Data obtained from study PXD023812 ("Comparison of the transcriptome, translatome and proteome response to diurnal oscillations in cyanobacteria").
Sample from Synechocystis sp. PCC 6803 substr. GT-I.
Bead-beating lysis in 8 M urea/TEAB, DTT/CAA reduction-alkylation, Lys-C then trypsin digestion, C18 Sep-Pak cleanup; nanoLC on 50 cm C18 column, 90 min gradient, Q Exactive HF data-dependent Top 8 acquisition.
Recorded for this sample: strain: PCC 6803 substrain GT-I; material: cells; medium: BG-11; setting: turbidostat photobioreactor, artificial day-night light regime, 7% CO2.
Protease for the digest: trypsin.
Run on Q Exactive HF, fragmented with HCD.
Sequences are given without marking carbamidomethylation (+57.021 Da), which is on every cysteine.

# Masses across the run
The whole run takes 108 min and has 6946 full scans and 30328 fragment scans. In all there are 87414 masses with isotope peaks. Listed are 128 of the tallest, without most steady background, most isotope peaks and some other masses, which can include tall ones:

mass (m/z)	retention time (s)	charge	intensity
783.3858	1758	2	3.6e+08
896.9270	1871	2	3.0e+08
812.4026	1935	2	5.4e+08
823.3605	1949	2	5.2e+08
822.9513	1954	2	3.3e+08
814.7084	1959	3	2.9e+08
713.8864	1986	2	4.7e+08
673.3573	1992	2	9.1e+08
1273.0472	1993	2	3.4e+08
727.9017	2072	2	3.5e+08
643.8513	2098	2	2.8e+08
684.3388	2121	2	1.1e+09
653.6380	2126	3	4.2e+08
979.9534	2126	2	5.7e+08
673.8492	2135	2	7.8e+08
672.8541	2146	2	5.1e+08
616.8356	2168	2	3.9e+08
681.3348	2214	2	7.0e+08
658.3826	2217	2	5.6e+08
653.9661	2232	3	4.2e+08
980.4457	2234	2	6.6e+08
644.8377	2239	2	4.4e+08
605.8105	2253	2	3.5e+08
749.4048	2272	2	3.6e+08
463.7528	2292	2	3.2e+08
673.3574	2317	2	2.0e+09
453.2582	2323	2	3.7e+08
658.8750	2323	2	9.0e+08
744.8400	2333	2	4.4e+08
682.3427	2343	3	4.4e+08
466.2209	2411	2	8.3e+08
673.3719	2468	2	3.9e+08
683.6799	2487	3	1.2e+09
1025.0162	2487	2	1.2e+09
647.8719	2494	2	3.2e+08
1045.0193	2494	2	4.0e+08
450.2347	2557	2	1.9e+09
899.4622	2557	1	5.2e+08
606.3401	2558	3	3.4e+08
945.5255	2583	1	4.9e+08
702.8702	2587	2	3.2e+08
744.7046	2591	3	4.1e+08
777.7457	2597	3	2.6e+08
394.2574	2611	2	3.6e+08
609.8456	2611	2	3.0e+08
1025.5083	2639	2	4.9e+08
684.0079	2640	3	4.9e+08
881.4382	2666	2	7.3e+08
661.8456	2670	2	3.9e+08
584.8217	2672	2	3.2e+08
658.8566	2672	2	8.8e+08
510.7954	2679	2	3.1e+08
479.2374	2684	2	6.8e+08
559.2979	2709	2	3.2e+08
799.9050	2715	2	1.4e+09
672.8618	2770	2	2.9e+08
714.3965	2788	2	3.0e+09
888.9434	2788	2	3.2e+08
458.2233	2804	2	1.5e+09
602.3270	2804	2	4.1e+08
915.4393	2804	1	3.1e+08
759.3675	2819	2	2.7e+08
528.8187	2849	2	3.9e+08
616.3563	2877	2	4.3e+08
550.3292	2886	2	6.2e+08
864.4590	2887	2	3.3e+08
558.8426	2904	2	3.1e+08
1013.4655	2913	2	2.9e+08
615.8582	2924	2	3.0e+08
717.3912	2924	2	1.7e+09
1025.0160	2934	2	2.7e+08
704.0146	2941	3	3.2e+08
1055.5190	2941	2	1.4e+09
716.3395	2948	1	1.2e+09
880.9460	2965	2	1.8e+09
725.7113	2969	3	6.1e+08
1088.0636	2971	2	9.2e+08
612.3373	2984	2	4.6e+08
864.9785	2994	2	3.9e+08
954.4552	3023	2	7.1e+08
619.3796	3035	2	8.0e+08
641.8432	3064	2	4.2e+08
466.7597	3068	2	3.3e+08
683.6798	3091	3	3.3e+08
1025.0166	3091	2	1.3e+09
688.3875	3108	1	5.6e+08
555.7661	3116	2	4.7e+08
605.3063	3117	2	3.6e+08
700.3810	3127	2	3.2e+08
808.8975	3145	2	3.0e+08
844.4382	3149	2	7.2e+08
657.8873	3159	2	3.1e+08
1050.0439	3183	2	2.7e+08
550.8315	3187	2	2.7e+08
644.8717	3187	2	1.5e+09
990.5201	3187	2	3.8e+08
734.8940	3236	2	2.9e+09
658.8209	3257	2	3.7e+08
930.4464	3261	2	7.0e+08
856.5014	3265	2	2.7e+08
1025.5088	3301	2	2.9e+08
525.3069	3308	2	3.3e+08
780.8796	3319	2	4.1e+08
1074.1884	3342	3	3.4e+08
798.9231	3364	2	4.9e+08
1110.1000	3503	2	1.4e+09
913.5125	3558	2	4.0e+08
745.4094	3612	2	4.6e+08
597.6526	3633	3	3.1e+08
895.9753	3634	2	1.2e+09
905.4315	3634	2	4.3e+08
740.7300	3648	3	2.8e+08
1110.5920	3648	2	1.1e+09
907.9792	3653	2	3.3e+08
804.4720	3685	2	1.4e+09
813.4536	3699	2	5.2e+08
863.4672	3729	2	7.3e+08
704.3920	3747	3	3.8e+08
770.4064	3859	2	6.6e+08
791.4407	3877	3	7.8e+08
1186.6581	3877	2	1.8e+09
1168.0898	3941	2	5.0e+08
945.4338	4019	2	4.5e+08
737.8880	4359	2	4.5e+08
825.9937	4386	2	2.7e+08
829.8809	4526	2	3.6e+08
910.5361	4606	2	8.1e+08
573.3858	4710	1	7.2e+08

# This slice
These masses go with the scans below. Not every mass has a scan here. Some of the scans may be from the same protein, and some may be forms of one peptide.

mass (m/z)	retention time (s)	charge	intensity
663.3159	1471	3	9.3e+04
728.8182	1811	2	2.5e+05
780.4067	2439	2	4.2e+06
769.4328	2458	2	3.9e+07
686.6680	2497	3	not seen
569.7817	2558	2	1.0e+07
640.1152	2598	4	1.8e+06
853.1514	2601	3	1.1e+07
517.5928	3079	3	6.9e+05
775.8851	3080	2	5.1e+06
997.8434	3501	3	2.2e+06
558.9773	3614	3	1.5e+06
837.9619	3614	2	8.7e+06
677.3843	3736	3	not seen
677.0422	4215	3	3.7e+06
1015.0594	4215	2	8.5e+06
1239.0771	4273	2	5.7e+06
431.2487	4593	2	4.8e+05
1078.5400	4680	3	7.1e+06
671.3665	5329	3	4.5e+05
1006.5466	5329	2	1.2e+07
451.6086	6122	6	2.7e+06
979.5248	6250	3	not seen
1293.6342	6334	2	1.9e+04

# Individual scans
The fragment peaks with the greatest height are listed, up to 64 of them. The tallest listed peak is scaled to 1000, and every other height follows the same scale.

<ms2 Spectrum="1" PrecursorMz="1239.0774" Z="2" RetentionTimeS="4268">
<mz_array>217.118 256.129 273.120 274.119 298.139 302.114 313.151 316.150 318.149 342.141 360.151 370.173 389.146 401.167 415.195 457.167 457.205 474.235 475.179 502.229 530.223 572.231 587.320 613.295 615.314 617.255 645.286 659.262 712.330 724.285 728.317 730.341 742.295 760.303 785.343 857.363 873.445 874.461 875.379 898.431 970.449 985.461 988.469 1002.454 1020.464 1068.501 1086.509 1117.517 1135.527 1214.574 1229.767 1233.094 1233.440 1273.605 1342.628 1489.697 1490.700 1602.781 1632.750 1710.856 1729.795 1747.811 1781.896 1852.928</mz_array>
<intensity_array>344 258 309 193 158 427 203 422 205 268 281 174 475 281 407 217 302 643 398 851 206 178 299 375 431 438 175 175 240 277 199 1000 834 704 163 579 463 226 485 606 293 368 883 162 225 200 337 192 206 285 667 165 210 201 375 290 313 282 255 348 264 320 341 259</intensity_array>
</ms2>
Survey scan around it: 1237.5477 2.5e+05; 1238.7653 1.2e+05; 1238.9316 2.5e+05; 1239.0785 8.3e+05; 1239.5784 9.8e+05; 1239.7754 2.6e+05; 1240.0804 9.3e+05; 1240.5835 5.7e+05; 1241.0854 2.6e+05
Interpreted peaks: 617.255 -> b6; 730.341 -> b7; 318.149 -> y3-NH3; 1729.795 -> y15-NH3; 712.330 -> b7-H2O
Putative IDs:
1. DIPSGM[Oxidation]LVLDDWLYFSN[Deamidated]TGMGK with an M+1 precursor (prob. 40%)
2. DIPSGM[Oxidation]LVLDDWLYFSNTGMGK with an M+2 precursor (prob. 5%)
3. none of these (prob. 55%)
Either deamidation, or the instrument picked a heavier isotope.
From: Slr2004 protein (slr2004, P73837), if the peptide is right

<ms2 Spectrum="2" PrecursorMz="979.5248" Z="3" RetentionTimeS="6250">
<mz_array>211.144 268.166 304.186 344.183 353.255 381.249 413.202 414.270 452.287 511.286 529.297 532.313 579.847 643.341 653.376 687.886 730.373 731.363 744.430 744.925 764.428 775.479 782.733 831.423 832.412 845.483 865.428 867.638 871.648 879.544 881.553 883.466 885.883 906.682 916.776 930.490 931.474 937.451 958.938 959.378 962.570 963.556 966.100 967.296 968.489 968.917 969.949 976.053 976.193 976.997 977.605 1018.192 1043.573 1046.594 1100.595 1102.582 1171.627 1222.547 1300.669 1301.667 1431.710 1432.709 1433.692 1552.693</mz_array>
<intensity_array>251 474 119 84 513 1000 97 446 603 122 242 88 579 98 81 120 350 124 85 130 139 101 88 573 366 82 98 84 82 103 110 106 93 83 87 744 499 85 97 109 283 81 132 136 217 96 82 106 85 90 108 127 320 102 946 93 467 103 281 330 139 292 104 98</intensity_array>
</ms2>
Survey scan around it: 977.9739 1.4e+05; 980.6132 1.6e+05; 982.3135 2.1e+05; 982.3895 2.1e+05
Interpreted peaks: 414.270 -> y4; 529.297 -> y5; 643.341 -> y6; 730.373 -> y7; 831.423 -> y8; 930.490 -> y9; 1043.573 -> y10; 1100.595 -> y11; 1171.627 -> y12; 1300.669 -> y13; 1431.710 -> y14; 211.144 -> b2; 268.166 -> b3; 381.249 -> b4; 452.287 -> b5; 764.428 -> b8; 962.570 -> b10; 511.286 -> y5-H2O; 845.483 -> b9-H2O; 1046.594 -> b11-NH3; 353.255 -> a4; 344.183 -> TLE internal; 1301.667 -> y13+i
Putative IDs:
1. [Delta:H(2)C(2)]-LAGLAPNTVVTLESLMEAGIVTSNDGPLK (prob. 90%)
From: Large ribosomal subunit protein uL15 (rplO, P73303)

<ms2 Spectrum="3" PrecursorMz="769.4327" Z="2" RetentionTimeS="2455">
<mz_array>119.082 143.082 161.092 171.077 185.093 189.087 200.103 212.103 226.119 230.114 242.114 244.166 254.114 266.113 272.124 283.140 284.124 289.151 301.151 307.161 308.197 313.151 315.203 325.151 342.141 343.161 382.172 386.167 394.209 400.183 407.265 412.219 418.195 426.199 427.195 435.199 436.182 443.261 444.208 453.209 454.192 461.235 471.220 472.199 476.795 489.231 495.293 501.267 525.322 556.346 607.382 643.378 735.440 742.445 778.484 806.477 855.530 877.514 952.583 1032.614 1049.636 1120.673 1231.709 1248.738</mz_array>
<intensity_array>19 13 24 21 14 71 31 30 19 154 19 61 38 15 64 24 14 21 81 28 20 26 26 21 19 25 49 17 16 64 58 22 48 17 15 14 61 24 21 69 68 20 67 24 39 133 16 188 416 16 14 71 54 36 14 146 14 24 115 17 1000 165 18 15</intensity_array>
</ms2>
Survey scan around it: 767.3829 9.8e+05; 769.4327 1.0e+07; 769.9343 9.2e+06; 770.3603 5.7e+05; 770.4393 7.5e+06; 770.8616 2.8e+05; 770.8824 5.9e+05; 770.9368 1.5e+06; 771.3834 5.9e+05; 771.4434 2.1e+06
Interpreted peaks: no ion series assigned
Putative IDs: unassigned

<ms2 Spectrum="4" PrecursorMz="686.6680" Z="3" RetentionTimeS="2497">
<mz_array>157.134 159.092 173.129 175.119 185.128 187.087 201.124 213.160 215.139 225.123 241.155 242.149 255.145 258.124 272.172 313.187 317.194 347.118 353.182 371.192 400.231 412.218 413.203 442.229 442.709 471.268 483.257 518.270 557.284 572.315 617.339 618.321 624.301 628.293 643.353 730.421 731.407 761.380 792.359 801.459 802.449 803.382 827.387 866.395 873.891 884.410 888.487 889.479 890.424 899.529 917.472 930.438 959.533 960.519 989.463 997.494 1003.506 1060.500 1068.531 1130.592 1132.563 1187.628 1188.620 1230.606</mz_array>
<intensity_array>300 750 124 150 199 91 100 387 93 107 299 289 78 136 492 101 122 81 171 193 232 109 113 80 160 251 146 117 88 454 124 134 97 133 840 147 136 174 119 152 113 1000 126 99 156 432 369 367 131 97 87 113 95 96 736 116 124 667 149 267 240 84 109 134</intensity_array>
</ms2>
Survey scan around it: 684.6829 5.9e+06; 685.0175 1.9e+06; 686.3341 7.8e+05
Interpreted peaks: 175.119 -> y1; 272.172 -> y2; 400.231 -> y3; 471.268 -> y4; 572.315 -> y5; 643.353 -> y6; 803.382 -> y7; 989.463 -> y8; 1060.500 -> y9; 1230.606 -> y11; 242.149 -> b2; 313.187 -> b3; 442.229 -> b4; 628.293 -> b6; 827.387 -> b8; 884.410 -> b9; 997.494 -> b10; 1068.531 -> b11; 255.145 -> y2-NH3; 225.123 -> b2-NH3; 866.395 -> b9-H2O; 157.134 -> IA-CO internal; 185.128 -> IA internal; 258.124 -> AW internal; 347.118 -> WC internal; 159.092 -> imm. W
Putative IDs:
1. LQAEADAQGIAWCATAQPR with an M+1 precursor (prob. 99%)
From: UDP-3-O-acylglucosamine N-acyltransferase (lpxD, Q55612)

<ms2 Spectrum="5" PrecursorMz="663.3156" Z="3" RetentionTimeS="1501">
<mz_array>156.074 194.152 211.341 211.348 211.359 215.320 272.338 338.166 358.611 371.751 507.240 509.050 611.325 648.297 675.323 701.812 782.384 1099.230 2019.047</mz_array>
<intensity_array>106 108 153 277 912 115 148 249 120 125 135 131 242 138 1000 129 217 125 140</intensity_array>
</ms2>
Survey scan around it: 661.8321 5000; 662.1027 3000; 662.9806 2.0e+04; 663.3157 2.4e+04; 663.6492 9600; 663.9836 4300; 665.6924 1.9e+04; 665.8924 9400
Interpreted peaks: 507.240 -> y4; 675.323 -> y6; 338.166 -> y6²⁺; 782.384 -> b7; 611.325 -> y6-CH4SO; 648.297 -> b12-NH3²⁺
Putative IDs:
1. LGDRDPQSNN[Deamidated]LTPAAM[Oxidation]NR with an M+1 precursor (prob. 35%)
2. LGDRDPQSN[Deamidated]NLTPAAM[Oxidation]NR with an M+1 precursor (prob. 25%)
3. none of these (prob. 40%)
From: Exopolyphosphatase (ppx, P74663), if the peptide is right

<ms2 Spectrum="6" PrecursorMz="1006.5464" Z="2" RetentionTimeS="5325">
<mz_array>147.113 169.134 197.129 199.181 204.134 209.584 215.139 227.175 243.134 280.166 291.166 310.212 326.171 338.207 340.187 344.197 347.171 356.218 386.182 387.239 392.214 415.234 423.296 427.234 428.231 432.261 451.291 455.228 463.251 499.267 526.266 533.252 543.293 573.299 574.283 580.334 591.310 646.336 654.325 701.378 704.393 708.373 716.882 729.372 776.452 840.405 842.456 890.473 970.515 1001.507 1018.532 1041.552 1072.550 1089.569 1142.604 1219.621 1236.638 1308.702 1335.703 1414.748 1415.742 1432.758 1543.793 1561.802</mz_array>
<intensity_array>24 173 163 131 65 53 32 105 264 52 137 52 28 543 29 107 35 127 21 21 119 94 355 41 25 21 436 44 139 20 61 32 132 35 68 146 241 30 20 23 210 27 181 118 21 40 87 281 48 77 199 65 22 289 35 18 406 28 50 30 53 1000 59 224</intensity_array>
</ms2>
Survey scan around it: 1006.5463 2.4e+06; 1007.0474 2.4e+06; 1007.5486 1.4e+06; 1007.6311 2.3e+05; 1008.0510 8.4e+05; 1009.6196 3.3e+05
Interpreted peaks: 147.113 -> y1; 204.134 -> y2; 291.166 -> y3; 392.214 -> y4; 463.251 -> y5; 591.310 -> y6; 704.393 -> y7; 890.473 -> y8; 1018.532 -> y9; 1089.569 -> y10; 1236.638 -> y11; 1335.703 -> y12; 1432.758 -> y13; 716.882 -> y13²⁺; 1561.802 -> y14; 338.207 -> b3; 451.291 -> b4; 580.334 -> b5; 776.452 -> b7; 1308.702 -> b11; 573.299 -> y6-H2O; 574.283 -> y6-NH3; 1001.507 -> y9-NH3; 1072.550 -> y10-NH3; 1219.621 -> y11-NH3; 1414.748 -> y13-H2O; 1415.742 -> y13-NH3; 708.373 -> y13-NH3²⁺; 1543.793 -> y14-H2O; 197.129 -> a2; 310.212 -> a3; 423.296 -> a4; 199.181 -> IL-CO internal; 215.139 -> IE-CO internal; 227.175 -> IL internal; 243.134 -> IE internal; 326.171 -> EPV internal; 340.187 -> IEP internal; 344.197 -> PVF internal; 347.171 -> FAQ internal; 356.218 -> LIE internal; 386.182 -> AQW internal; 415.234 -> PVFA internal; 428.231 -> QWI internal; 499.267 -> AQWI internal; 533.252 -> FAQW internal; 543.293 -> PVFAQ internal; 729.372 -> PVFAQW internal
Putative IDs:
1. [Gln->pyro-Glu]-QILIEPVFAQWIQATSGK (prob. 99%)
From: Photosystem I P700 chlorophyll a apoprotein A2 (psaB, P29255)

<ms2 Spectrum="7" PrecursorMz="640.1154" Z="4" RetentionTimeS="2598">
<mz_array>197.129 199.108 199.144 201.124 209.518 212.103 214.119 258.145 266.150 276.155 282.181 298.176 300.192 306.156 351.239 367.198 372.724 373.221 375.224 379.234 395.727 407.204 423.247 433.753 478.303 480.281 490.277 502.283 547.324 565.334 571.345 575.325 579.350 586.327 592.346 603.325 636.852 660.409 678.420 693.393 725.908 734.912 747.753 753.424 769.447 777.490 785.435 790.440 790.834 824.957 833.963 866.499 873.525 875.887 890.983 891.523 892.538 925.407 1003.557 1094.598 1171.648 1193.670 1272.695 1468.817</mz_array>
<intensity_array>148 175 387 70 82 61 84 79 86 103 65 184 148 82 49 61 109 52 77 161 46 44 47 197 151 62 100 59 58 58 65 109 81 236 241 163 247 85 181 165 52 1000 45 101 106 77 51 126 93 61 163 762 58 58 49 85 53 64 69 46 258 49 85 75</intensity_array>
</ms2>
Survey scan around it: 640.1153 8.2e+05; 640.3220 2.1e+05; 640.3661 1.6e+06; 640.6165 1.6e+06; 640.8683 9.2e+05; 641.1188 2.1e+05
Interpreted peaks: 276.155 -> y2; 375.224 -> y3; 571.345 -> y5; 769.447 -> y7; 866.499 -> y8; 433.753 -> y8²⁺; 1003.557 -> y9; 502.283 -> y9²⁺; 1171.648 -> y11; 586.327 -> y11²⁺; 1272.695 -> y12; 636.852 -> y12²⁺; 1468.817 -> y14; 734.912 -> y14²⁺; 490.277 -> y14³⁺; 785.435 -> y15²⁺; 833.963 -> y16²⁺; 890.983 -> y17²⁺; 753.424 -> y22³⁺; 199.144 -> b2; 300.192 -> b3; 565.334 -> b6; 678.420 -> b7; 777.490 -> b8; 891.523 -> b9; 258.145 -> y2-H2O; 725.908 -> y14-H2O²⁺; 824.957 -> y16-H2O²⁺; 282.181 -> b3-H2O; 379.234 -> b4-H2O; 547.324 -> b6-H2O; 660.409 -> b7-H2O; 873.525 -> b9-H2O; 197.129 -> PV internal; 199.108 -> TP internal; 201.124 -> VT internal; 212.103 -> NP internal; 214.119 -> VN internal; 266.150 -> PPA internal; 298.176 -> VTP internal; 306.156 -> PAH internal; 367.198 -> TPPA internal; 407.204 -> TPAH internal; 478.303 -> PPAIV internal; 592.346 -> PPAIVN internal; 603.325 -> PVTPAH internal
Putative IDs:
1. VVTPPAIVNPTPVTPAHPPTPVVEK (prob. 99%)
From: Uncharacterized protein slr1353 (slr1353, P42350)

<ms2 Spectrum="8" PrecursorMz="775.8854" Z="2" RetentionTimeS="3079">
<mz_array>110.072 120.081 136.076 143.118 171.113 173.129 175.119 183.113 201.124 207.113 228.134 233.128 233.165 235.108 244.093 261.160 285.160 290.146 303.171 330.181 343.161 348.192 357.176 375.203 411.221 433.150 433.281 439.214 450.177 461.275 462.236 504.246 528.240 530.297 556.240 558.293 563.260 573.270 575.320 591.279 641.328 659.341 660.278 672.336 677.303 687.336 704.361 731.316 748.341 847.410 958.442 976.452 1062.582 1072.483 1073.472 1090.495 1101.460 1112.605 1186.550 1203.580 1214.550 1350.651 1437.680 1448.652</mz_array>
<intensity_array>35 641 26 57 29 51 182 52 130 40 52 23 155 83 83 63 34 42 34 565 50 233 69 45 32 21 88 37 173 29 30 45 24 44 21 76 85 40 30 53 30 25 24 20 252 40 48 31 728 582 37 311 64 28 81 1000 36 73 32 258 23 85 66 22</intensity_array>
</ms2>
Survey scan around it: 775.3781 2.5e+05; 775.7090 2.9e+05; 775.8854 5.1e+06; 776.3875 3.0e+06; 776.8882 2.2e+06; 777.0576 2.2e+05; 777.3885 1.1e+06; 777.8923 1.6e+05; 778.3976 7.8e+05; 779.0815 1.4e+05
Interpreted peaks: 175.119 -> y1; 290.146 -> y2; 450.177 -> y3; 563.260 -> y4; 677.303 -> y5; 748.341 -> y6; 847.410 -> y7; 976.452 -> y8; 1090.495 -> y9; 1203.580 -> y10; 1350.651 -> y11; 1437.680 -> y12; 201.124 -> b2; 348.192 -> b3; 461.275 -> b4; 575.320 -> b5; 704.361 -> b6; 433.150 -> y3-NH3; 660.278 -> y5-NH3; 731.316 -> y6-NH3; 958.442 -> y8-H2O; 1072.483 -> y9-H2O; 1073.472 -> y9-NH3; 1186.550 -> y10-NH3; 183.113 -> b2-H2O; 330.181 -> b3-H2O; 558.293 -> b5-NH3; 687.336 -> b6-NH3; 173.129 -> a2; 433.281 -> a4; 143.118 -> VA-CO internal; 171.113 -> VA internal; 207.113 -> SF-CO internal; 228.134 -> IN internal; 233.165 -> FI-CO internal; 235.108 -> SF internal; 244.093 -> NE internal; 261.160 -> FI internal; 343.161 -> NEV internal; 357.176 -> INE internal; 375.203 -> FIN internal; 462.236 -> SFIN internal; 504.246 -> FINE internal; 120.081 -> imm. F
Putative IDs:
1. ISFINEVANICDR (prob. 99%)
From: UDP-glucose 6-dehydrogenase (slr1299, P72834)

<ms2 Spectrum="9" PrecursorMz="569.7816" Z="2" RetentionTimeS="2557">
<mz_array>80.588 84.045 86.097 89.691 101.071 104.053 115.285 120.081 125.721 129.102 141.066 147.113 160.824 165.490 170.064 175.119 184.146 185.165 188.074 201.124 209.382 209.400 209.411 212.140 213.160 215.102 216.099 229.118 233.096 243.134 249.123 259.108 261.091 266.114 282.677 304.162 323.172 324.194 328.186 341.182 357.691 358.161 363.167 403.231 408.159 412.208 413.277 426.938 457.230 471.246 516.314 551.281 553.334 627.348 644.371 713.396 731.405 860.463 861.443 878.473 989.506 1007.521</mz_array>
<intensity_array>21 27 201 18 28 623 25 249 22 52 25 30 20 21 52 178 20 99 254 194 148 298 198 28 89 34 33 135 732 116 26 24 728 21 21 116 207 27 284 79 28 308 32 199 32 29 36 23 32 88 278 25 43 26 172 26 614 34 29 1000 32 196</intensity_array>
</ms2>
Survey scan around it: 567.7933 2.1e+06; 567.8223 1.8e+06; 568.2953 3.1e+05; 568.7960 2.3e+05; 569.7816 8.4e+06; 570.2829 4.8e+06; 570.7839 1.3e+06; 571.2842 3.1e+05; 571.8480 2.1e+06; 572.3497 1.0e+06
Interpreted peaks: 175.119 -> y1; 304.162 -> y2; 403.231 -> y3; 516.314 -> y4; 644.371 -> y5; 731.405 -> y6; 878.473 -> y7; 1007.521 -> y8; 261.091 -> b2; 408.159 -> b3; 627.348 -> y5-NH3; 713.396 -> y6-H2O; 357.691 -> y6-NH3²⁺; 860.463 -> y7-H2O; 861.443 -> y7-NH3; 989.506 -> y8-H2O; 233.096 -> a2; 185.165 -> LV-CO internal; 201.124 -> VE-CO internal; 213.160 -> LV internal; 216.099 -> SQ internal; 229.118 -> VE internal; 363.167 -> FSQ internal; 84.045 -> imm. E-H2O; 86.097 -> imm. L/I; 101.071 -> imm. Q; 104.053 -> imm. M; 120.081 -> imm. F
Putative IDs:
1. MEFSQLVER (prob. 99%)
From: UDP-3-O-acylglucosamine N-acyltransferase (lpxD, Q55612)

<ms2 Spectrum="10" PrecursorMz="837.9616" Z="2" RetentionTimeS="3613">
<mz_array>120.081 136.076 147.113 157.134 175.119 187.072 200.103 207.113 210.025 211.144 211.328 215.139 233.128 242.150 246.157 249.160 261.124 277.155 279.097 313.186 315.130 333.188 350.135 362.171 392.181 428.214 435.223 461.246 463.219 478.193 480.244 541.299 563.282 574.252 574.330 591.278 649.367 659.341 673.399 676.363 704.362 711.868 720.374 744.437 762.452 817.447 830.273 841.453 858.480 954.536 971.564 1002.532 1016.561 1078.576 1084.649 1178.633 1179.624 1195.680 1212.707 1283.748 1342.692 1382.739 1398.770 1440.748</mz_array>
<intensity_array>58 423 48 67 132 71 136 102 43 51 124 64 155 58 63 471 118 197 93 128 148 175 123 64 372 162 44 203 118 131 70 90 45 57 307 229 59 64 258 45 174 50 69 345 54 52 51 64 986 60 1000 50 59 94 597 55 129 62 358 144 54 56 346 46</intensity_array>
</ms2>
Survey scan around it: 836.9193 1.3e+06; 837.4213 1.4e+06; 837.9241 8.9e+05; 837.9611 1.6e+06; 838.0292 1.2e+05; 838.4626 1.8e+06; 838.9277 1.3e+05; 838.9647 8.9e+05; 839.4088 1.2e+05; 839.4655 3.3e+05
Interpreted peaks: 175.119 -> y1; 246.157 -> y2; 333.188 -> y3; 461.246 -> y4; 574.330 -> y5; 673.399 -> y6; 744.437 -> y7; 858.480 -> y8; 971.564 -> y9; 1084.649 -> y10; 1212.707 -> y11; 1283.748 -> y12; 1398.770 -> y13; 277.155 -> b2; 392.181 -> b3; 463.219 -> b4; 591.278 -> b5; 704.362 -> b6; 817.447 -> b7; 1002.532 -> b9; 841.453 -> y8-NH3; 954.536 -> y9-NH3; 1195.680 -> y11-NH3; 574.252 -> b5-NH3; 249.160 -> a2; 435.223 -> a4; 563.282 -> a5; 676.363 -> a6; 187.072 -> DA internal; 200.103 -> AQ internal; 242.150 -> QL internal; 279.097 -> YD internal; 313.186 -> AQL internal; 315.130 -> DAQ internal; 350.135 -> YDA internal; 428.214 -> DAQL internal; 478.193 -> YDAQ internal; 136.076 -> imm. Y
Putative IDs:
1. IYDAQLLNAVLQSAR (prob. 99%)
From: Sll0639 protein (sll0639, P72962)

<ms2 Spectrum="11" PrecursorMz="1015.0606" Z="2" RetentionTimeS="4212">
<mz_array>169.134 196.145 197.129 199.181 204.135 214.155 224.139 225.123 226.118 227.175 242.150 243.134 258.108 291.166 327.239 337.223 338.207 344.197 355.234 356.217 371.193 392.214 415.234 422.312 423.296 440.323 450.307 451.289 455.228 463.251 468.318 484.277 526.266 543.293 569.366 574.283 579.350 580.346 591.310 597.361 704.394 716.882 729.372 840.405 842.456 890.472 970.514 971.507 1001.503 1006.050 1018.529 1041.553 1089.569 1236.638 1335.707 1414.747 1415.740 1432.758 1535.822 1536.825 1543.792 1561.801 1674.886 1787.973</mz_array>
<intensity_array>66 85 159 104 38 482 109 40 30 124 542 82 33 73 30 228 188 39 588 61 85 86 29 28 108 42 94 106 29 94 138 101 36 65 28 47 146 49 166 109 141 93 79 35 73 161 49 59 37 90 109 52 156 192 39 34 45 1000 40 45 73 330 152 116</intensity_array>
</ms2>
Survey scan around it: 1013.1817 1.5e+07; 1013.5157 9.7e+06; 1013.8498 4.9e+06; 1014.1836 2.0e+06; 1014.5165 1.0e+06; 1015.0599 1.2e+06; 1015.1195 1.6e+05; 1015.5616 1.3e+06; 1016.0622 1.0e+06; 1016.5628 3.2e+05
Against scan 6, the neutral mass is about 17.03 Da heavier. Recurring here: that scan's y8, y9, y10, y11, y12, y13, y13²⁺ and y14. Shifted by that mass: that scan's b3 to 355.234, b4 to 468.318, b5 to 597.361.
Interpreted peaks: 204.135 -> y2; 291.166 -> y3; 392.214 -> y4; 463.251 -> y5; 591.310 -> y6; 704.394 -> y7; 890.472 -> y8; 1018.529 -> y9; 1089.569 -> y10; 1236.638 -> y11; 1335.707 -> y12; 1432.758 -> y13; 716.882 -> y13²⁺; 1561.801 -> y14; 1674.886 -> y15; 1787.973 -> y16; 242.150 -> b2; 355.234 -> b3; 468.318 -> b4; 597.361 -> b5; 574.283 -> y6-NH3; 1001.503 -> y9-NH3; 1414.747 -> y13-H2O; 1415.740 -> y13-NH3; 1543.792 -> y14-H2O; 224.139 -> b2-H2O; 225.123 -> b2-NH3; 337.223 -> b3-H2O; 338.207 -> b3-NH3; 450.307 -> b4-H2O; 451.289 -> b4-NH3; 579.350 -> b5-H2O; 214.155 -> a2; 327.239 -> a3; 440.323 -> a4; 569.366 -> a5; 1006.050 -> precursor-H2O²⁺; 169.134 -> PV-CO internal; 197.129 -> PV internal; 199.181 -> IL-CO internal; 227.175 -> IL internal; 243.134 -> IE internal; 344.197 -> PVF internal; 356.217 -> LIE internal; 415.234 -> PVFA internal; 543.293 -> PVFAQ internal; 729.372 -> PVFAQW internal
Putative IDs:
1. QILIEPVFAQWIQATSGK (prob. 99%)
From: Photosystem I P700 chlorophyll a apoprotein A2 (psaB, P29255)

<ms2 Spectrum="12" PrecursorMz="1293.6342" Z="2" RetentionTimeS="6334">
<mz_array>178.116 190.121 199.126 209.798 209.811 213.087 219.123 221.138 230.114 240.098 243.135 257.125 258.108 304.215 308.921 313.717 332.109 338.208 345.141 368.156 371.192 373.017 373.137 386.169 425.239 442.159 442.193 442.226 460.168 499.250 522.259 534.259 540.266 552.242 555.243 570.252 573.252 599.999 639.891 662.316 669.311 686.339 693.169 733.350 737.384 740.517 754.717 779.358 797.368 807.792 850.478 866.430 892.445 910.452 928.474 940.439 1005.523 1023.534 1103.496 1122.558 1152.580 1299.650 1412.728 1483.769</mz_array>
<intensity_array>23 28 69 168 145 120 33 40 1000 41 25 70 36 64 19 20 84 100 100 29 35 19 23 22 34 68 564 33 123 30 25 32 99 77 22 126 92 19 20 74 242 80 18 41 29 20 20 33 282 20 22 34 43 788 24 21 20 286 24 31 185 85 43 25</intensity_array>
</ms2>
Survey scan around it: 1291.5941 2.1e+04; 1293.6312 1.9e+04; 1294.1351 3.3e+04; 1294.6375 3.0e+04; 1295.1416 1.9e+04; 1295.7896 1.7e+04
Interpreted peaks: 230.114 -> y2; 345.141 -> y3; 442.193 -> y4; 570.252 -> y5; 940.439 -> y8; 1103.496 -> y9; 338.208 -> b3; 425.239 -> b4; 540.266 -> b5; 669.311 -> b6; 797.368 -> b7; 910.452 -> b8; 1023.534 -> b9; 1152.580 -> b10; 1299.650 -> b11; 1412.728 -> b12; 1483.769 -> b13; 213.087 -> y2-NH3; 552.242 -> y5-H2O; 522.259 -> b5-H2O; 779.358 -> b7-H2O; 892.445 -> b8-H2O; 1005.523 -> b9-H2O; 240.098 -> EQ-H2O internal; 243.135 -> IE internal; 257.125 -> QQ internal; 258.108 -> EQ internal; 332.109 -> SDE internal; 368.156 -> EQQ-H2O internal; 371.192 -> EQL internal; 373.137 -> DEQ internal; 386.169 -> EQQ internal; 460.168 -> SDEQ internal; 499.250 -> LEQQ internal; 534.259 -> YLEQ internal
Putative IDs:
1. [Gln->pyro-Glu]-QLLSDEQLIEFLAYLEQQPDPN (prob. 99%)
From: Uncharacterized protein slr1353 (slr1353, P42350)

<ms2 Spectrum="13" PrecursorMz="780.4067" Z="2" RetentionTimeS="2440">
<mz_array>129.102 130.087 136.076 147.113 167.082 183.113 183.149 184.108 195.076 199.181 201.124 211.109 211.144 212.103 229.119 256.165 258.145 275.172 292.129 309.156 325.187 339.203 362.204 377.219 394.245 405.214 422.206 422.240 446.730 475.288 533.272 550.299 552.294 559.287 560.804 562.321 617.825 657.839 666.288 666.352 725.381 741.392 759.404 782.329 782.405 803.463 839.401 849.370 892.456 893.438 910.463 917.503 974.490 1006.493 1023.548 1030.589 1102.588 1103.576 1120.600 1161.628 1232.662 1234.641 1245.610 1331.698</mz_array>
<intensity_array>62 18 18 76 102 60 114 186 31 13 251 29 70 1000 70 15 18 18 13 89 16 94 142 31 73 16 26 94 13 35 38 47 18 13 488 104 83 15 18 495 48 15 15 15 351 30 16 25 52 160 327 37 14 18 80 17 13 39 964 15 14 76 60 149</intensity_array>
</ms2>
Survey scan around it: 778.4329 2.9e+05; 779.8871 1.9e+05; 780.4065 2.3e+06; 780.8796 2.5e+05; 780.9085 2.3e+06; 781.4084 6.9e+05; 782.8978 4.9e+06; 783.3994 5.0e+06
Interpreted peaks: 147.113 -> y1; 275.172 -> y2; 362.204 -> y3; 475.288 -> y4; 562.321 -> y5; 725.381 -> y6; 782.405 -> y7; 910.463 -> y8; 1023.548 -> y9; 1120.600 -> y10; 560.804 -> y10²⁺; 1234.641 -> y11; 617.825 -> y11²⁺; 1331.698 -> y12; 666.352 -> y12²⁺; 229.119 -> b2; 129.102 -> y1-H2O; 130.087 -> y1-NH3; 258.145 -> y2-NH3; 892.456 -> y8-H2O; 893.438 -> y8-NH3; 446.730 -> y8-H2O²⁺; 1102.588 -> y10-H2O; 1103.576 -> y10-NH3; 552.294 -> y10-NH3²⁺; 657.839 -> y12-NH3²⁺; 211.109 -> b2-H2O; 422.206 -> b4-H2O; 201.124 -> a2; 183.149 -> PI-CO internal; 184.108 -> PN-CO internal; 211.144 -> PI internal; 212.103 -> PN internal; 309.156 -> PNP internal; 325.187 -> NPI internal; 339.203 -> PIQ internal; 422.240 -> PNPI internal; 550.299 -> PNPIQ internal; 559.287 -> PIQGY internal; 136.076 -> imm. Y
Putative IDs:
1. EVPNPIQGYSISQK (prob. 99%)
From: Exopolyphosphatase (ppx, P74663)

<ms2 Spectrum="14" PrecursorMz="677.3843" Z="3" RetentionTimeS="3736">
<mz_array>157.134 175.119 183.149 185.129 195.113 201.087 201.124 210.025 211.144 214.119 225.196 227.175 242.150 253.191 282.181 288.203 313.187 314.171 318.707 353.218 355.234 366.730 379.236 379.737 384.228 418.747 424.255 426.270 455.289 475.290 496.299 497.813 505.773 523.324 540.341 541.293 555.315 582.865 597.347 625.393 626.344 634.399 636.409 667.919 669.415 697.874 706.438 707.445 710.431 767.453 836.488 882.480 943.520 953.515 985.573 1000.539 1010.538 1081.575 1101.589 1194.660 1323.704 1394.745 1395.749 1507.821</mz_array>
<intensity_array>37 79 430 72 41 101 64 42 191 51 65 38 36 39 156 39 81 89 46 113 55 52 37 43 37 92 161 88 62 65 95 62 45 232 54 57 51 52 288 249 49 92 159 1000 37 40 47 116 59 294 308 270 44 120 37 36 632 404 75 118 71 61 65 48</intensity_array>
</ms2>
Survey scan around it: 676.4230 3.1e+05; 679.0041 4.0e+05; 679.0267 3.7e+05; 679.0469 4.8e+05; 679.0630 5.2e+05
Interpreted peaks: 175.119 -> y1; 288.203 -> y2; 496.299 -> y4; 597.347 -> y5; 710.431 -> y6; 767.453 -> y7; 384.228 -> y7²⁺; 882.480 -> y8; 953.515 -> y9; 1010.538 -> y10; 505.773 -> y10²⁺; 1081.575 -> y11; 541.293 -> y11²⁺; 1194.660 -> y12; 1323.704 -> y13; 1394.745 -> y14; 697.874 -> y14²⁺; 1507.821 -> y15; 211.144 -> b2; 282.181 -> b3; 353.218 -> b4; 424.255 -> b5; 523.324 -> b6; 636.409 -> b7; 707.445 -> b8; 836.488 -> b9; 183.149 -> a2; 157.134 -> IA-CO internal; 185.129 -> IA internal; 201.087 -> AE internal; 214.119 -> AAA internal; 242.150 -> AAV internal; 313.187 -> AAAV internal; 314.171 -> LAE internal; 355.234 -> AAVL internal; 1395.749 -> y14+i
Putative IDs:
1. PIAAAVLAELAGADGITAHLR (prob. 99%)
From: Pyridoxine 5'-phosphate synthase (pdxJ, P72776)

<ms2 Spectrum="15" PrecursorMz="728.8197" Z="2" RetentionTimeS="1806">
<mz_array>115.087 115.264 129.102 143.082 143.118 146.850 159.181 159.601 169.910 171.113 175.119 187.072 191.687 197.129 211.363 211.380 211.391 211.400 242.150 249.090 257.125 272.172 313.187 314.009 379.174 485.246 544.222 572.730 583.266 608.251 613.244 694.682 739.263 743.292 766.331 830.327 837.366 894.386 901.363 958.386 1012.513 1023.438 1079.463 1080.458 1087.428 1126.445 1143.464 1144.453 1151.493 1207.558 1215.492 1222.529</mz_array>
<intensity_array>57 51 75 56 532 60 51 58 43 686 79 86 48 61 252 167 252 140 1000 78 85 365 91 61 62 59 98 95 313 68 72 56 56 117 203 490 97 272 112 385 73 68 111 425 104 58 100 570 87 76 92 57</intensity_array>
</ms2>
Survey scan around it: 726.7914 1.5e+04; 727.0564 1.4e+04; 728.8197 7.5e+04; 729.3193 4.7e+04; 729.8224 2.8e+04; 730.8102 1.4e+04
Interpreted peaks: 175.119 -> y1; 379.174 -> y3; 583.266 -> y5; 743.292 -> y6; 830.327 -> y7; 901.363 -> y8; 958.386 -> y9; 1087.428 -> y10; 544.222 -> y10²⁺; 1144.453 -> y11; 572.730 -> y11²⁺; 1215.492 -> y12; 608.251 -> y12²⁺; 171.113 -> b2; 242.150 -> b3; 313.187 -> b4; 766.331 -> y7-CH4SO; 837.366 -> y8-CH4SO; 894.386 -> y9-CH4SO; 1023.438 -> y10-CH4SO; 1080.458 -> y11-CH4SO; 1126.445 -> y11-H2O; 1151.493 -> y12-CH4SO; 1222.529 -> y13-CH4SO; 143.118 -> a2; 115.087 -> AA-CO internal; 143.082 -> AA internal; 187.072 -> GQ[Deamidated] internal
Putative IDs:
1. GIAAGQ[Deamidated]GASCGFGM[Oxidation]R (prob. 99%)
From: Large ribosomal subunit protein uL15 (rplO, P73303)

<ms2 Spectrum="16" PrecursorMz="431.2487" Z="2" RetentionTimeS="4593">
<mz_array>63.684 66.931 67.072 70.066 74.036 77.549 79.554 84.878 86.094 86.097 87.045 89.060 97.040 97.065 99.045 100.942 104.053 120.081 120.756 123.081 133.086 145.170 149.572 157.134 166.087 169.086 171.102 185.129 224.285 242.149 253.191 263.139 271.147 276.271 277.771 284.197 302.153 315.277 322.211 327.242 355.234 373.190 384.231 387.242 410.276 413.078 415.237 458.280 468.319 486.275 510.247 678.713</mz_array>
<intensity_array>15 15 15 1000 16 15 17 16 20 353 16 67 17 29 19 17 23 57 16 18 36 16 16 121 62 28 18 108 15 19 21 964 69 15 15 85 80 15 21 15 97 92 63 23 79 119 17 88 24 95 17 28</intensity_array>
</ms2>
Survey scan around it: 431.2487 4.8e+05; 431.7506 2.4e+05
Interpreted peaks: 166.087 -> y1; 263.139 -> y2; 185.129 -> b2; 486.275 -> b5; 415.237 -> y4-H2O; 157.134 -> a2; 458.280 -> a5; 284.197 -> LGL internal; 302.153 -> MLG internal; 373.190 -> AMLG internal; 70.066 -> imm. P; 86.097 -> imm. L/I; 104.053 -> imm. M; 120.081 -> imm. F
Putative IDs:
1. LAMLGLPF (prob. 95%)
From: Pyridoxine 5'-phosphate synthase (pdxJ, P72776)

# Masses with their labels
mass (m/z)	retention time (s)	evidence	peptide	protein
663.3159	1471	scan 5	LGDRDPQSNN[Deamidated]LTPAAM[Oxidation]NR with an M+1 precursor (only a guess)	ppx, if the peptide is right
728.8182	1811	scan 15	GIAAGQ[Deamidated]GASCGFGM[Oxidation]R	rplO
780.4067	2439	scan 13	EVPNPIQGYSISQK	ppx
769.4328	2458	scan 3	not assigned	-
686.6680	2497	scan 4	LQAEADAQGIAWCATAQPR with an M+1 precursor	lpxD
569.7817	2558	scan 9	MEFSQLVER	lpxD
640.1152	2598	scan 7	VVTPPAIVNPTPVTPAHPPTPVVEK	slr1353
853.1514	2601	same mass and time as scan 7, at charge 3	VVTPPAIVNPTPVTPAHPPTPVVEK	slr1353
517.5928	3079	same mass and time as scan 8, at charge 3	ISFINEVANICDR	UDP-glucose 6-dehydrogenase (P72834)
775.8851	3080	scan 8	ISFINEVANICDR	UDP-glucose 6-dehydrogenase (P72834)
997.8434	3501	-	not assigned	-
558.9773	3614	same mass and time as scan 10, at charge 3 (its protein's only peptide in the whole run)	IYDAQLLNAVLQSAR	Sll0639 protein (P72962) (rests on one peptide)
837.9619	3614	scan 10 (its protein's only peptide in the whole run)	IYDAQLLNAVLQSAR	Sll0639 protein (P72962) (rests on one peptide)
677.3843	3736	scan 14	PIAAAVLAELAGADGITAHLR	pdxJ
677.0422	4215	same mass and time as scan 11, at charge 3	QILIEPVFAQWIQATSGK	psaB
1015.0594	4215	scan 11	QILIEPVFAQWIQATSGK	psaB
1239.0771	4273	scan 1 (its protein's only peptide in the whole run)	DIPSGM[Oxidation]LVLDDWLYFSN[Deamidated]TGMGK with an M+1 precursor (only a guess)	Slr2004 protein (P73837), if the peptide is right (rests on one peptide)
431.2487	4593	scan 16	LAMLGLPF	pdxJ
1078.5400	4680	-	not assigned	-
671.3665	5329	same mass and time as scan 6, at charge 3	[Gln->pyro-Glu]-QILIEPVFAQWIQATSGK	psaB
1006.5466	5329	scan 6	[Gln->pyro-Glu]-QILIEPVFAQWIQATSGK	psaB
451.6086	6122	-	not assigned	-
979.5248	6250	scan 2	[Delta:H(2)C(2)]-LAGLAPNTVVTLESLMEAGIVTSNDGPLK	rplO
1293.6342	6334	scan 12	[Gln->pyro-Glu]-QLLSDEQLIEFLAYLEQQPDPN	slr1353

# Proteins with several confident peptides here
- Scans 2 and 15: 2 peptides of Large ribosomal subunit protein uL15 (rplO, P73303). These scans cover residues 22-36 and 83-111 of its 147 residues.
- Scans 4 and 9: 2 peptides of UDP-3-O-acylglucosamine N-acyltransferase (lpxD, Q55612). These scans cover residues 1-9 and 71-89 of its 344 residues.
- Scans 7 and 12: 2 peptides of Uncharacterized protein slr1353 (slr1353, P42350). These scans cover residues 114-138 and 270-291 of its 291 residues.
- Scans 14 and 16: 2 peptides of Pyridoxine 5'-phosphate synthase (pdxJ, P72776). These scans cover residues 26-46 and 235-242 of its 242 residues.